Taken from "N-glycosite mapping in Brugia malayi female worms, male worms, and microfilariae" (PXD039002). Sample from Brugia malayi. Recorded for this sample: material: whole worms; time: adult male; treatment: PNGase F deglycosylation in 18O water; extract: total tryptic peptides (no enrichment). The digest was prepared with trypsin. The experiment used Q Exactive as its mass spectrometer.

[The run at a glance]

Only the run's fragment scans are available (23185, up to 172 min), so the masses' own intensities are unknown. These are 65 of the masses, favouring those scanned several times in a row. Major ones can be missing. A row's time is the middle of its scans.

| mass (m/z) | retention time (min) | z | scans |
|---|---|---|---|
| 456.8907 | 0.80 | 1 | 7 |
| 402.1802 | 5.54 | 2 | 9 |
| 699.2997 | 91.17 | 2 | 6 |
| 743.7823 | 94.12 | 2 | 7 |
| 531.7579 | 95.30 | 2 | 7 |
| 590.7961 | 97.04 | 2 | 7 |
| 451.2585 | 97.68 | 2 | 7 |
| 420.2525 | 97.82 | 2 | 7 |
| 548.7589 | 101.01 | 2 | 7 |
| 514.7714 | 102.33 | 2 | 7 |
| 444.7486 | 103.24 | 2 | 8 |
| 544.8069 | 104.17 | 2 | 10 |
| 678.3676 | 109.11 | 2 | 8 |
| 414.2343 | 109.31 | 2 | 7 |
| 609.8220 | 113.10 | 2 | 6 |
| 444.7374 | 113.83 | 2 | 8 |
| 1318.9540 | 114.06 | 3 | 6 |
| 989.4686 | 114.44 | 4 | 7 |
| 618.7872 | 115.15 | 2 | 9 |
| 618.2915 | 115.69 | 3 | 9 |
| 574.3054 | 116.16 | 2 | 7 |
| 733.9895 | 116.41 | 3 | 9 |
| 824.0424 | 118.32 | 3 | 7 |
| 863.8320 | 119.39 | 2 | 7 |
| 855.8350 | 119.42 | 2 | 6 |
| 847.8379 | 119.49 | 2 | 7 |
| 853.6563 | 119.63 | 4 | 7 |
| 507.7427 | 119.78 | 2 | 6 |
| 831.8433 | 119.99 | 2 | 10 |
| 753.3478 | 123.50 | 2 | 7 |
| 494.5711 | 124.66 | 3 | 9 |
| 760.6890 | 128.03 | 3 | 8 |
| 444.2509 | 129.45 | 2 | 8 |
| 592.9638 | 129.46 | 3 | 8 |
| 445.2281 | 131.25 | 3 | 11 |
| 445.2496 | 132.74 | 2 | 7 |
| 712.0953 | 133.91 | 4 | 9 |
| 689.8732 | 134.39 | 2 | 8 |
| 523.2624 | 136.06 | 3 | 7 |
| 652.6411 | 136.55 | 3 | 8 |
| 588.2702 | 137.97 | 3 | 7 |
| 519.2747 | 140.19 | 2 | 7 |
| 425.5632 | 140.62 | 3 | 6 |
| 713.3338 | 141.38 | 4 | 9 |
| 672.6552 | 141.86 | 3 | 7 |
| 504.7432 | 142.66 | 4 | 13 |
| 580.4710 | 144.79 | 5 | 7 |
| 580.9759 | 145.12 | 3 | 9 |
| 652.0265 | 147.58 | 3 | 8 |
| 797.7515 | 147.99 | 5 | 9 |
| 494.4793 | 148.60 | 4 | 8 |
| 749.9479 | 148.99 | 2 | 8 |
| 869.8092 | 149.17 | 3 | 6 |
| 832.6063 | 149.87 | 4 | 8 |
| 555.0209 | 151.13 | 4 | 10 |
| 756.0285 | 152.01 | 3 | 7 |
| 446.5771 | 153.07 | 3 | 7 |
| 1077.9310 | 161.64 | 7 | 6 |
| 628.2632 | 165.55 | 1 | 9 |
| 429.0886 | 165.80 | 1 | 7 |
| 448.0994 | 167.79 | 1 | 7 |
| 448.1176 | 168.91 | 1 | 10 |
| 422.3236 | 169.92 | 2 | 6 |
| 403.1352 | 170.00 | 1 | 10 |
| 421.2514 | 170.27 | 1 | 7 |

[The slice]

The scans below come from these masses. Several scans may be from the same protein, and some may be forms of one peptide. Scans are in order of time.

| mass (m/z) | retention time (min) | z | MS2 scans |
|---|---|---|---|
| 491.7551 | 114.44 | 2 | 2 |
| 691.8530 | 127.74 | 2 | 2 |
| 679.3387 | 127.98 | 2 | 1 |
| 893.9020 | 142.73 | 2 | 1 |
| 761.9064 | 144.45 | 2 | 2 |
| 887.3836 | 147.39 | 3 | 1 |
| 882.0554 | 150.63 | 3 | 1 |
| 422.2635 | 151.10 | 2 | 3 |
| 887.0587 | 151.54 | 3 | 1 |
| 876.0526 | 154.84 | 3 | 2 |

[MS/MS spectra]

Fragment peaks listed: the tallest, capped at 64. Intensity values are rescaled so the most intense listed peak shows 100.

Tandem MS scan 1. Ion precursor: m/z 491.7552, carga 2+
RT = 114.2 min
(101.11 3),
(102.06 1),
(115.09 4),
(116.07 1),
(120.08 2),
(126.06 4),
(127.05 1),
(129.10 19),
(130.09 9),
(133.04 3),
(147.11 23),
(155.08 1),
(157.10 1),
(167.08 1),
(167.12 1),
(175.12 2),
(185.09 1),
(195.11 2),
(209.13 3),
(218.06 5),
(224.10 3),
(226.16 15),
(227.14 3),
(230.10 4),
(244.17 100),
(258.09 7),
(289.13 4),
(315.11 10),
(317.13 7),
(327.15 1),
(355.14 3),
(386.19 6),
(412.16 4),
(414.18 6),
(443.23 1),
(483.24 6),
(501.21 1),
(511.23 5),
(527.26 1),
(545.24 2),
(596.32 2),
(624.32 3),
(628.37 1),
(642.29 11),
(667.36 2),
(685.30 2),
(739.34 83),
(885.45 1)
Explained peaks: y1 at 147.11, y2 at 244.17, y6 at 628.37, y8 at 885.45, y8^2 at 443.23, b2 at 195.11, b3 at 355.14, b4 at 412.16, b5 at 511.23, b6 at 624.32, b7 at 739.34, y1-H2O at 129.10, y1-NH3 at 130.09, y2-H2O at 226.16, y2-NH3 at 227.14, y7-NH3^2 at 386.19, a2 at 167.12, a3 at 327.15, a6 at 596.32, parent-NH3^2 at 483.24, GV internal at 157.10, C[+57.0215]G internal at 218.06, PC[+57.0215]-CO internal at 230.10, PC[+57.0215] internal at 258.09, PC[+57.0215]G internal at 315.11, C[+57.0215]GV internal at 317.13, PC[+57.0215]GV internal at 414.18, PC[+57.0215]GVL internal at 527.26, PC[+57.0215]GVLD internal at 642.29, Imm-K at 101.11, Imm-C(cam) at 133.04
Ranking: {"PPC[+57.0215]GVLDPK": 0.99}

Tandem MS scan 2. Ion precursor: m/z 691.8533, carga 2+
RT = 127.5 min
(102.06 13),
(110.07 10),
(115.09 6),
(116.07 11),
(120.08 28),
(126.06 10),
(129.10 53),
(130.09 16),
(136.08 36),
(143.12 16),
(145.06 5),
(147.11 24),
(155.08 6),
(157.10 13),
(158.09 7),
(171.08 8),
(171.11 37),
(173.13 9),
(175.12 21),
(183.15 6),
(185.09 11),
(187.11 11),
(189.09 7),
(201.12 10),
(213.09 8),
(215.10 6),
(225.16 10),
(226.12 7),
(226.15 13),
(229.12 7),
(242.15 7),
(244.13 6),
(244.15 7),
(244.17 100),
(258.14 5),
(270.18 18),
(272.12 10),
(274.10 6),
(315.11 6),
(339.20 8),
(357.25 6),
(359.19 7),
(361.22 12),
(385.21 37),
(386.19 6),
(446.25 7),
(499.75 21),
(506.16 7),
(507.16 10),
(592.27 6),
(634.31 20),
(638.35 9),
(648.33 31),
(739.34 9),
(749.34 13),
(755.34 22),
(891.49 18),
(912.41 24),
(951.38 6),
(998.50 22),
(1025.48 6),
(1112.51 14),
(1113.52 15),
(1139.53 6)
Explained peaks: y1 at 147.11, y2 at 244.17, y3 at 359.19, y9 at 998.50, y9^2 at 499.75, y10 at 1113.52, b2 at 171.11, b3 at 270.18, b4 at 385.21, b7 at 755.34, b11 at 1139.53, y1-H2O at 129.10, y1-NH3 at 130.09, y2-H2O at 226.15, y7-NH3^2 at 386.19, a2 at 143.12, GVD internal at 272.12, PC[+57.0215]G internal at 315.11
Ranking: {"LGVDP[+15.9949]PC[+57.0215]GVLDPK": 0.35, "LGVDPP[+15.9949]C[+57.0215]GVLDPK": 0.35}
Positional isomers that this scan does not fully resolve.

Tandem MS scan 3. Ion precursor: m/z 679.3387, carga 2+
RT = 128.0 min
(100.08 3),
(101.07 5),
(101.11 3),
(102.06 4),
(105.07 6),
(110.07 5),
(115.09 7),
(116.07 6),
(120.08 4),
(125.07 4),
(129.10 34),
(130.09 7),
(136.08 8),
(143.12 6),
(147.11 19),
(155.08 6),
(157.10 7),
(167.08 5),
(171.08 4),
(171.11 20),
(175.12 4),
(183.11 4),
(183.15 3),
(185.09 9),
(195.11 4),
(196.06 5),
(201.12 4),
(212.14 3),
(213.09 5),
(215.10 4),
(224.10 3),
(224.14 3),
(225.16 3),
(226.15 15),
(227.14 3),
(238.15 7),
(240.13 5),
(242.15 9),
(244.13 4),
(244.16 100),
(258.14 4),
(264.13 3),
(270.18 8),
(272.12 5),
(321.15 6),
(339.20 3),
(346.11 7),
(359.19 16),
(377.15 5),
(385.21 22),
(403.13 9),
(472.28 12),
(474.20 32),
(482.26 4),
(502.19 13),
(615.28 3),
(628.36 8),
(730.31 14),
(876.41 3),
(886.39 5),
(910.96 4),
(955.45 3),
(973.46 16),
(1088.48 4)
Relative to scan 1, this peptide measures about 375.17 Da heavier. The peaks in common include scan 1's y1, y2 and y6. Moved by the same mass: scan 1's b3 to 730.31 (b7 here), b5 to 886.39 (b9 here).
Explained peaks: y1 at 147.11, y2 at 244.16, y3 at 359.19, y4 at 472.28, y6 at 628.36, y8 at 876.41, y9 at 973.46, y10 at 1088.48, b2 at 171.11, b3 at 270.18, b4 at 385.21, b5 at 482.26, b7 at 730.31, b9 at 886.39, y1-H2O at 129.10, y1-NH3 at 130.09, y2-H2O at 226.15, y2-NH3 at 227.14, y9-H2O at 955.45, a2 at 143.12, GV internal at 157.10, DP-CO internal at 185.09, PP internal at 195.11, DP internal at 213.09, VD internal at 215.10, GVD internal at 272.12, PPC[+47.9847] internal at 346.11, PPC[+47.9847]G internal at 403.13, PPC[+47.9847]GV internal at 502.19, PPC[+47.9847]GVL internal at 615.28, Imm-K at 101.11
Ranking: {"LGVDPPC[+47.9847]GVLDPK": 0.85}

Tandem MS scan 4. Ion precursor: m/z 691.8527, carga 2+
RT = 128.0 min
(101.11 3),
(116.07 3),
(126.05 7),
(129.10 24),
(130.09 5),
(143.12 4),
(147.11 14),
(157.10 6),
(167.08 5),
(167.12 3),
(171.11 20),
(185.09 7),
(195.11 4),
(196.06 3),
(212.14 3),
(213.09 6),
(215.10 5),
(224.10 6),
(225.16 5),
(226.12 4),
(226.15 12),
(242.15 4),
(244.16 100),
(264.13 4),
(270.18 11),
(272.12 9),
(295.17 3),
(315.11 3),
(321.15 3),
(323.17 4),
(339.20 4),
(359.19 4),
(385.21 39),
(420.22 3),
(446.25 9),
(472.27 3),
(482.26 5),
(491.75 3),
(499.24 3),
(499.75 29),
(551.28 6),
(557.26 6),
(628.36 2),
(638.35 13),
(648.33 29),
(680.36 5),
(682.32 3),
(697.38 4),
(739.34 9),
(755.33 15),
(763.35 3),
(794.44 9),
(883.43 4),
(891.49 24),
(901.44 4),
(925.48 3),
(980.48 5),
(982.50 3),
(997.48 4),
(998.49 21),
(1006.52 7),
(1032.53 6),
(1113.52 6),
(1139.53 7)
Against scan 3, this peptide measures about 25.03 Da heavier. Shared peaks include scan 3's b3, b4, b5, y1, y2, y3, y4 and y6. Moved by the same mass: that scan's b7 to 755.33, y8 to 901.44, y9 to 998.49, y10 to 1113.52.
Explained peaks: y1 at 147.11, y2 at 244.16, y3 at 359.19, y4 at 472.27, y6 at 628.36, y8 at 901.44, y9 at 998.49, y9^2 at 499.75, y10 at 1113.52, y10^2 at 557.26, b2 at 171.11, b3 at 270.18, b4 at 385.21, b5 at 482.26, b7 at 755.33, b11 at 1139.53, y1-H2O at 129.10, y1-NH3 at 130.09, y2-H2O at 226.15, y8-H2O at 883.43, y9-H2O at 980.48, a2 at 143.12, GV internal at 157.10, DP-CO internal at 185.09, DP internal at 213.09, VD internal at 215.10, GVD internal at 272.12, Imm-K at 101.11
Ranking: {"LGVDPP[+15.9949]C[+57.0215]GVLDPK": 0.75}

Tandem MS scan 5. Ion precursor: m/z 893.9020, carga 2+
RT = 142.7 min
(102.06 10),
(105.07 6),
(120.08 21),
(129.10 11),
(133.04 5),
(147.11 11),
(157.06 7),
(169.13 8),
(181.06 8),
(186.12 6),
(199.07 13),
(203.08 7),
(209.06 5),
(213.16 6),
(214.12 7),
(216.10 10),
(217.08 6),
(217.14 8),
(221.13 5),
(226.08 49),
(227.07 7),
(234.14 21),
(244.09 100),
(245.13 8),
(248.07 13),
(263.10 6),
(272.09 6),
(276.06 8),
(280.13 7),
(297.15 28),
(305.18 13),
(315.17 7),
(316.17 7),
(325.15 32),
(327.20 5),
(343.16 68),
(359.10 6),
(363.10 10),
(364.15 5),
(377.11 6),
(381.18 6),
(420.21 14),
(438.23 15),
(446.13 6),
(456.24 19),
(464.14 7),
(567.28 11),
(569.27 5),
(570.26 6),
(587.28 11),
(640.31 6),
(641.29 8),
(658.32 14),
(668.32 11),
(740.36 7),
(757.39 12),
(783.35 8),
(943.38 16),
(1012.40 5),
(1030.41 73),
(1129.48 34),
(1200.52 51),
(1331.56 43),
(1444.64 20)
Explained peaks: y1 at 147.11, y2 at 234.14, y3 at 305.18, y4 at 420.21, y5 at 567.28, y6 at 668.32, y7 at 783.35, y8 at 943.38, y9 at 1030.41, y10 at 1129.48, y11 at 1200.52, y12 at 1331.56, y13 at 1444.64, b2 at 244.09, b3 at 343.16, b4 at 456.24, b5 at 587.28, b6 at 658.32, b7 at 757.39, y1-H2O at 129.10, y9-H2O at 1012.40, b2-H2O at 226.08, b2-NH3 at 227.07, b3-H2O at 325.15, b4-H2O at 438.23, b5-H2O at 569.27, b5-NH3 at 570.26, b6-H2O at 640.31, b6-NH3 at 641.29, b7-NH3 at 740.36, a1 at 102.06, a2 at 216.10, a3 at 315.17, NV-CO internal at 186.12, DT-H2O internal at 199.07, MA internal at 203.08, VL internal at 213.16, NV internal at 214.12, DT internal at 217.08, LM-CO internal at 217.14, LM internal at 245.13, SC[+57.0215] internal at 248.07, FD internal at 263.10, C[+57.0215]D internal at 276.06, LMA internal at 316.17, NVL internal at 327.20, C[+57.0215]DT-H2O internal at 359.10, SC[+57.0215]D internal at 363.10, DTF internal at 364.15, C[+57.0215]DT internal at 377.11, SC[+57.0215]DT internal at 464.14, Imm-F at 120.08, Imm-C(cam) at 133.04
Ranking: {"ENVLMAVSC[+57.0215]DTFDASK": 0.99}

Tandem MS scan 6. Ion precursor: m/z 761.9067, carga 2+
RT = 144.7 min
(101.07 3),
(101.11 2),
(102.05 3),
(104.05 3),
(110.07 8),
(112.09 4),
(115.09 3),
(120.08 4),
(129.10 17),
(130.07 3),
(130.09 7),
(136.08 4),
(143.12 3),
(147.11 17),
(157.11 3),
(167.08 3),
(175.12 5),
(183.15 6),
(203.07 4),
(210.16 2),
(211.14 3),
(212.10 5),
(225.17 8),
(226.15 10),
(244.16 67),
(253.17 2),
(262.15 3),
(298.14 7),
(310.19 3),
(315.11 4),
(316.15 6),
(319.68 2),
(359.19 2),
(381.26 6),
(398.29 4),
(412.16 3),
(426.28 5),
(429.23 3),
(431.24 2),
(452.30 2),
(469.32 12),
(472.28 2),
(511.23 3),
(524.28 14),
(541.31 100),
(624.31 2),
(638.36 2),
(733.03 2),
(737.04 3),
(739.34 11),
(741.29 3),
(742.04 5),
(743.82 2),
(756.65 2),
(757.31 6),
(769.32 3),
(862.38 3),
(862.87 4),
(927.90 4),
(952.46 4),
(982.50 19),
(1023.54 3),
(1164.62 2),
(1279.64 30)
Against scan 1, the neutral mass is about 540.30 Da heavier. Recurring here: that scan's y1 and y2. Moved by the same mass: that scan's b4 to 952.46 (b9 here), b6 to 1164.62 (b11 here), b7 to 1279.64 (b12 here).
Explained peaks: y1 at 147.11, y2 at 244.16, y3 at 359.19, y4 at 472.28, y9 at 982.50, b4 at 426.28, b5 at 541.31, b6 at 638.36, b9 at 952.46, b11 at 1164.62, b12 at 1279.64, y1-H2O at 129.10, y1-NH3 at 130.09, y2-H2O at 226.15, b2-NH3 at 253.17, b3-NH3 at 310.19, b5-NH3 at 524.28, a4 at 398.29, PC[+57.0215]G internal at 315.11, PPC[+57.0215]G internal at 412.16, PPC[+57.0215]GV internal at 511.23, PPC[+57.0215]GVL internal at 624.31, Imm-K at 101.11, Imm-R-NH3 at 112.09
Ranking: {"RLGVDPPC[+57.0215]GVLDPK": 0.99}

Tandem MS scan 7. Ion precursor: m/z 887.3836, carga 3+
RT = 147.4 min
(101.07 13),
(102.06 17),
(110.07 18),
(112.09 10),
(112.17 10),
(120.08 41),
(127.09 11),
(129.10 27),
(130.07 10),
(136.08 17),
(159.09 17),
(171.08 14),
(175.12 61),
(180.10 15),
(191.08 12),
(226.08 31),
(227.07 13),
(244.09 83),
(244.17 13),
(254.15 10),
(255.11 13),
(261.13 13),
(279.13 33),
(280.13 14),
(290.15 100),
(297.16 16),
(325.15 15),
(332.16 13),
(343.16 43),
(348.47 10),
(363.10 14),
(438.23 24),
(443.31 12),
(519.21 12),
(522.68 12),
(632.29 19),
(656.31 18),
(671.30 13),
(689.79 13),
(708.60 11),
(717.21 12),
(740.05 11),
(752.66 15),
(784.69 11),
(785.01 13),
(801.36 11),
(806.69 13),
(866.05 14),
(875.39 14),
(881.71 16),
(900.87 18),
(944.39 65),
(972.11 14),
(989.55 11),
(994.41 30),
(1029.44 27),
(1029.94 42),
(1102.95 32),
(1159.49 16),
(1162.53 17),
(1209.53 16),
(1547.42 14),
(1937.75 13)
Explained peaks: y1 at 175.12, y2 at 290.15, y4 at 519.21, y5 at 632.29, y10 at 1162.53, y15^2 at 900.87, y16^2 at 944.39, y18^2 at 1029.44, y19^2 at 1102.95, y20^2 at 1159.49, b2 at 244.09, b3 at 343.16, b2-H2O at 226.08, b2-NH3 at 227.07, b3-H2O at 325.15, b4-H2O at 438.23, b6-H2O at 656.31, a1 at 102.06, parent-CH4SO^3 at 866.05, parent-NH3^3 at 881.71, LM[+15.9949] internal at 261.13, LM[+15.9949]A internal at 332.16, SC[+57.0215]D internal at 363.10, Imm-R-NH3 at 112.09, Imm-F at 120.08, y18^2 iso1 at 1029.94
Ranking: {"ENVLM[+15.9949]AVSC[+57.0215]DTFDASKEDINN[+0.9840]DR": 0.95}

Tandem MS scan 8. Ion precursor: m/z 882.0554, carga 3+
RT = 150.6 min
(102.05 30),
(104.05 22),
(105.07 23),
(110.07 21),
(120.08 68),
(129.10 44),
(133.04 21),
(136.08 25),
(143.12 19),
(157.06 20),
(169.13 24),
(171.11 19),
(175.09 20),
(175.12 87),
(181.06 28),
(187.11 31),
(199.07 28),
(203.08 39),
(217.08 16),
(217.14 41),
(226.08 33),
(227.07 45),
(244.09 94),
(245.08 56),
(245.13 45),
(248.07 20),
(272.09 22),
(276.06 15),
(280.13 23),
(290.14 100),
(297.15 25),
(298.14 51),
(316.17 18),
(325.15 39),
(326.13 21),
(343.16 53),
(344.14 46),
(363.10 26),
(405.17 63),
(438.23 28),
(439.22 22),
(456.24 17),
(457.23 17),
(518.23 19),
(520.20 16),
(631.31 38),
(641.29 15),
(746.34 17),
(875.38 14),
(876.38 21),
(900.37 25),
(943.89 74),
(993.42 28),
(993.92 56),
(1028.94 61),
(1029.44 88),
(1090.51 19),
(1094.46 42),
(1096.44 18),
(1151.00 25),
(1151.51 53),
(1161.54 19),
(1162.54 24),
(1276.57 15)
Explained peaks: y1 at 175.12, y2 at 290.14, y4 at 518.23, y5 at 631.31, y6 at 746.34, y7 at 875.38, y9 at 1090.51, y10 at 1161.54, y11 at 1276.57, y15^2 at 900.37, y16^2 at 943.89, y17^2 at 993.42, y18^2 at 1028.94, y19^2 at 1094.46, y20^2 at 1151.00, b2 at 245.08, b3 at 344.14, b4 at 457.23, b2-H2O at 227.07, b3-H2O at 326.13, b4-H2O at 439.22, b6-H2O at 641.29, a1 at 102.05, a2 at 217.08, parent-NH3^3 at 876.38, AV-CO internal at 143.12, AV internal at 171.11, MA-CO internal at 175.09, VS internal at 187.11, MA internal at 203.08, LM-CO internal at 217.14, LM internal at 245.13, SC[+57.0215] internal at 248.07, C[+57.0215]D internal at 276.06, LMA internal at 316.17, DIN internal at 343.16, SC[+57.0215]D internal at 363.10, Imm-M at 104.05, Imm-F at 120.08, Imm-C(cam) at 133.04, y17^2 iso1 at 993.92, y18^2 iso1 at 1029.44, y20^2 iso1 at 1151.51, y10 iso1 at 1162.54
Ranking: {"EN[+0.9840]VLMAVSC[+57.0215]DTFDASKEDINNDR": 0.55, "ENVLMAVSC[+57.0215]DTFDASKEDINNDR selected as M+1": 0.10}
The extra dalton could be deamidation or an isotope peak.

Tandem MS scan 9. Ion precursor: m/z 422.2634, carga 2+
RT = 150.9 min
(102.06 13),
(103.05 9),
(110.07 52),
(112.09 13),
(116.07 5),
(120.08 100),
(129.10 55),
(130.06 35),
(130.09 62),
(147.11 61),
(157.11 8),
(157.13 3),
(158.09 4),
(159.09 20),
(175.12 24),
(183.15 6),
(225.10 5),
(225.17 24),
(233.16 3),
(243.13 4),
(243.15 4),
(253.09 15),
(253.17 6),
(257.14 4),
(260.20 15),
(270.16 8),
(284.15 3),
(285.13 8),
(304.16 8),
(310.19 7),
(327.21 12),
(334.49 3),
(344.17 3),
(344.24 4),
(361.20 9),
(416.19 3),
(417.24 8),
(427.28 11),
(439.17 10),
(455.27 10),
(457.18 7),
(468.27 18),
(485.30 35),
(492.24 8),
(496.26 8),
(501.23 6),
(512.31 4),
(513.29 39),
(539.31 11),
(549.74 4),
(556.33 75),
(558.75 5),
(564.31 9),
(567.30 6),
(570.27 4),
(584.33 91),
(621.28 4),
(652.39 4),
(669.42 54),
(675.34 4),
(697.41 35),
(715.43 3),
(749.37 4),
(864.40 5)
Explained peaks: y1 at 147.11, y2 at 260.20, b3 at 327.21, b4 at 513.29, b5 at 584.33, b6 at 697.41, y1-H2O at 129.10, y1-NH3 at 130.09, b2-NH3 at 253.17, b3-NH3 at 310.19, b4-NH3 at 496.26, b5-NH3 at 567.30, a4 at 485.30, a5 at 556.33, a6 at 669.42, Imm-R-NH3 at 112.09, Imm-W at 159.09
Ranking: {"RIGWAIK": 0.98}

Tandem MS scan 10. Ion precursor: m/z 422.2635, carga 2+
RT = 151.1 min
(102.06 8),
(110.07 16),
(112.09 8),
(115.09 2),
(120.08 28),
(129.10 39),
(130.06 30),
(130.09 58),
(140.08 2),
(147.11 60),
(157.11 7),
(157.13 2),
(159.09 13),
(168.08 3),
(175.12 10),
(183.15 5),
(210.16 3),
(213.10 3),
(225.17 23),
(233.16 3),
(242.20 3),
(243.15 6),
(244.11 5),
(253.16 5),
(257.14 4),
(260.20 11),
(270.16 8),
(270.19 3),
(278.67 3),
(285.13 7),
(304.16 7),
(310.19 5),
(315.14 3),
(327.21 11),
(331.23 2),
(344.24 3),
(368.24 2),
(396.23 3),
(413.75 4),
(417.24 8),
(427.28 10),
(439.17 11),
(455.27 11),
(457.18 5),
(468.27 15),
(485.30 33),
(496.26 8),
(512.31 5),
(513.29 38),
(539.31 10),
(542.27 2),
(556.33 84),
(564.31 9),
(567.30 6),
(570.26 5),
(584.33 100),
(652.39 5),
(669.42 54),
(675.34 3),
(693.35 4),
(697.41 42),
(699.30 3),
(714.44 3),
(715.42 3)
Same precursor as scan 9 and at about the same time. Shared peaks include scan 9's b3, b4, b5, b6, y1 and y2.
Explained peaks: y1 at 147.11, y2 at 260.20, y3 at 331.23, b2 at 270.19, b3 at 327.21, b4 at 513.29, b5 at 584.33, b6 at 697.41, y1-H2O at 129.10, y1-NH3 at 130.09, b2-NH3 at 253.16, b3-NH3 at 310.19, b4-NH3 at 496.26, b5-NH3 at 567.30, a2 at 242.20, a4 at 485.30, a5 at 556.33, a6 at 669.42, parent-NH3^2 at 413.75, GW internal at 244.11, GWA internal at 315.14, Imm-R-NH3 at 112.09, Imm-W at 159.09
Ranking: {"RIGWAIK": 0.99}

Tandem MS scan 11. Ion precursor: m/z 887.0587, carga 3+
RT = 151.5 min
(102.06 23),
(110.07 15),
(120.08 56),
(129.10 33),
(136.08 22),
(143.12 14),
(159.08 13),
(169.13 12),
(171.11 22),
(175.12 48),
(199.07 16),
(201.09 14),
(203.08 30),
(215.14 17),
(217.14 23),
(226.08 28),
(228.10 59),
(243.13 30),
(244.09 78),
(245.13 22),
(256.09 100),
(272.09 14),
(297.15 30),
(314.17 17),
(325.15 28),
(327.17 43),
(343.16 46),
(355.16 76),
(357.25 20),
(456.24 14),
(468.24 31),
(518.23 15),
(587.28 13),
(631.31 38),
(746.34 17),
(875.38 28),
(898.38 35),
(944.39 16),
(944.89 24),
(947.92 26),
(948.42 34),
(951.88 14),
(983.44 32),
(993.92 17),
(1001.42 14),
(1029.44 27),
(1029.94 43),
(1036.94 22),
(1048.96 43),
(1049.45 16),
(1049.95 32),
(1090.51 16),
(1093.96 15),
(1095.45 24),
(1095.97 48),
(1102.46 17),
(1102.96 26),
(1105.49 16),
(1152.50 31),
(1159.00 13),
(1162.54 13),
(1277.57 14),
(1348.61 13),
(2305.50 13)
Against scan 7, the neutral mass is about 0.97 Da lighter. The peaks in common include scan 7's b2, b3 and y1. Shifted by that mass, divided by the ion's charge: that scan's y4 to 518.23, y5 to 631.31, y19^2 to 1102.46, y20^2 to 1159.00.
Explained peaks: y1 at 175.12, y4 at 518.23, y5 at 631.31, y6 at 746.34, y7 at 875.38, y9 at 1090.51, y19^2 at 1102.46, y20^2 at 1159.00, b2 at 244.09, b3 at 343.16, b4 at 456.24, y19-NH3^2 at 1093.96, b2-H2O at 226.08, b3-H2O at 325.15, a1 at 102.06, Imm-F at 120.08, y19^2 iso1 at 1102.96
Ranking: {"ENVLM[+15.9949]AVSC[+57.0215]DTFDASKEDINNDR": 0.90}

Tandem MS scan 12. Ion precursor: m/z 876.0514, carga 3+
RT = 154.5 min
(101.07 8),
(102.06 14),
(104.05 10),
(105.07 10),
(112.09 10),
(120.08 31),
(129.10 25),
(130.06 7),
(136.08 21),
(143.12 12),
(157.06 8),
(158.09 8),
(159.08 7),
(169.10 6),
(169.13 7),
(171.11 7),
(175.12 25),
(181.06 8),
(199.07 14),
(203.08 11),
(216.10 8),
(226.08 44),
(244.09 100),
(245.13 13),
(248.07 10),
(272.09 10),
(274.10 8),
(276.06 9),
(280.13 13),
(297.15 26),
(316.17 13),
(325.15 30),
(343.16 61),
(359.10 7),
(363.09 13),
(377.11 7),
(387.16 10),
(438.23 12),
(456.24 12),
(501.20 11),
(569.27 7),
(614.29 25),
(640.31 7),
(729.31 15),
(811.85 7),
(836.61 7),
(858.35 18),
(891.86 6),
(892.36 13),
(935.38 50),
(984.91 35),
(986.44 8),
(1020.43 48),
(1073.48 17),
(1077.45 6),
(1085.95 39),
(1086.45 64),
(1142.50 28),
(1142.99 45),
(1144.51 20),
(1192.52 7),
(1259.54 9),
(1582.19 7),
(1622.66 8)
Against scan 11, this peptide measures about 33.02 Da lighter. Recurring here: scan 11's b2, b3, b4 and y1. Moved by the same mass, divided by the ion's charge: scan 11's y19^2 to 1085.95, y20^2 to 1142.50.
Explained peaks: y1 at 175.12, y3 at 387.16, y4 at 501.20, y5 at 614.29, y6 at 729.31, y7 at 858.35, y8 at 986.44, y9 at 1073.48, y10 at 1144.51, y11 at 1259.54, y14^2 at 811.85, y15^2 at 891.86, y16^2 at 935.38, y17^2 at 984.91, y18^2 at 1020.43, y19^2 at 1085.95, y20^2 at 1142.50, b2 at 244.09, b3 at 343.16, b4 at 456.24, y1-NH3 at 158.09, b2-H2O at 226.08, b3-H2O at 325.15, b4-H2O at 438.23, b5-H2O at 569.27, b6-H2O at 640.31, a1 at 102.06, a2 at 216.10, AV-CO internal at 143.12, AS internal at 159.08, AV internal at 171.11, MA internal at 203.08, LM internal at 245.13, SC[+57.0215] internal at 248.07, DAS internal at 274.10, C[+57.0215]D internal at 276.06, LMA internal at 316.17, C[+57.0215]DT-H2O internal at 359.10, SC[+57.0215]D internal at 363.09, C[+57.0215]DT internal at 377.11, Imm-M at 104.05, Imm-R-NH3 at 112.09, Imm-F at 120.08, y15^2 iso1 at 892.36, y19^2 iso1 at 1086.45, y20^2 iso1 at 1142.99
Ranking: {"ENVLMAVSC[+57.0215]DTFDASKEDINN[-17.0265]DR": 0.55, "ENVLMAVSC[+57.0215]DTFDASKEDIN[-17.0265]NDR": 0.15}
Positional isomers that this scan does not fully resolve.

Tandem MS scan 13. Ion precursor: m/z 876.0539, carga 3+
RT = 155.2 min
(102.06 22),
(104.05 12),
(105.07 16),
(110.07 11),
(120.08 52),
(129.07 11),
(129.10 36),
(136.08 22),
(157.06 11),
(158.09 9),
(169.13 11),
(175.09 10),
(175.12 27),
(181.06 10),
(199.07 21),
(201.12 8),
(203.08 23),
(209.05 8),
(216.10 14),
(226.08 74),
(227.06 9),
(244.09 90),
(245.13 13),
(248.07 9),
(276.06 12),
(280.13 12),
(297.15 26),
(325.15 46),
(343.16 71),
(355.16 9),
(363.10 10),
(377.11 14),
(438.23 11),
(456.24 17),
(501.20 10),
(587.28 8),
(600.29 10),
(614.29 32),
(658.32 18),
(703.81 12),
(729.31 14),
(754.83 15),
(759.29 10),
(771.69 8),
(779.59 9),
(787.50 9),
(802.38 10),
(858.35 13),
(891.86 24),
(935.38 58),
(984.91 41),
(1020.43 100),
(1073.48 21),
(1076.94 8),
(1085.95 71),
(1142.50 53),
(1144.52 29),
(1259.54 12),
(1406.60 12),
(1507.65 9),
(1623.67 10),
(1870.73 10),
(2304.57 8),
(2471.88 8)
Explained peaks: y1 at 175.12, y4 at 501.20, y5 at 614.29, y6 at 729.31, y7 at 858.35, y9 at 1073.48, y10 at 1144.52, y11 at 1259.54, y12 at 1406.60, y12^2 at 703.81, y13 at 1507.65, y15^2 at 891.86, y16^2 at 935.38, y17^2 at 984.91, y18^2 at 1020.43, y19^2 at 1085.95, y20^2 at 1142.50, b2 at 244.09, b3 at 343.16, b4 at 456.24, b5 at 587.28, b6 at 658.32, y1-NH3 at 158.09, y19-H2O^2 at 1076.94, b2-H2O at 226.08, b2-NH3 at 227.06, b3-H2O at 325.15, b4-H2O at 438.23, b15-NH3 at 1623.67, a1 at 102.06, a2 at 216.10, MA-CO internal at 175.09, MA internal at 203.08, LM internal at 245.13, SC[+57.0215] internal at 248.07, C[+57.0215]D internal at 276.06, SC[+57.0215]D internal at 363.10, C[+57.0215]DT internal at 377.11, Imm-M at 104.05, Imm-F at 120.08
Ranking: {"ENVLMAVSC[+57.0215]DTFDASKEDIN[-17.0265]NDR": 0.35, "ENVLMAVSC[+57.0215]DTFDASKEDINN[-17.0265]DR": 0.35}
Positional isomers that this scan does not fully resolve.

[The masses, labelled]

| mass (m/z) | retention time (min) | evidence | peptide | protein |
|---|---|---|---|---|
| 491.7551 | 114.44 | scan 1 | PPC[+57.0215]GVLDPK | Major sperm protein (A0A5S6PMP6) |
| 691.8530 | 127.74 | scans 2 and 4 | LGVDPP[+15.9949]C[+57.0215]GVLDPK (uncertain) | Major sperm protein (A0A5S6PMP6), if the peptide is right |
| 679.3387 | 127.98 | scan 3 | LGVDPPC[+47.9847]GVLDPK | Major sperm protein (A0A5S6PMP6) |
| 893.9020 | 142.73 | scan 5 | ENVLMAVSC[+57.0215]DTFDASK | Major sperm protein (A0A5S6PMP6) |
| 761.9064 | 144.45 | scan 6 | RLGVDPPC[+57.0215]GVLDPK | Major sperm protein (A0A5S6PMP6) |
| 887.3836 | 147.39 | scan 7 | ENVLM[+15.9949]AVSC[+57.0215]DTFDASKEDINN[+0.9840]DR | Major sperm protein (A0A5S6PMP6) |
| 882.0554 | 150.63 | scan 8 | EN[+0.9840]VLMAVSC[+57.0215]DTFDASKEDINNDR (uncertain) | Major sperm protein (A0A5S6PMP6), if the peptide is right |
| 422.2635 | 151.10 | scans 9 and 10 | RIGWAIK | Major sperm protein (A0A5S6PMP6) |
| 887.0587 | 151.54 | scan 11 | ENVLM[+15.9949]AVSC[+57.0215]DTFDASKEDINNDR | Major sperm protein (A0A5S6PMP6) |
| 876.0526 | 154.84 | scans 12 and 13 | ENVLMAVSC[+57.0215]DTFDASKEDINN[-17.0265]DR (uncertain) | Major sperm protein (A0A5S6PMP6), if the peptide is right |

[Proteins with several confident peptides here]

- Scans 1, 3, 5, 6, 7, 9, 10 and 11: 6 peptides of Major sperm protein (A0A5S6PMP6). These scans cover residues 41-47 and 53-89 of its 127 residues. Scans 2, 4, 8, 12 and 13 may belong here too.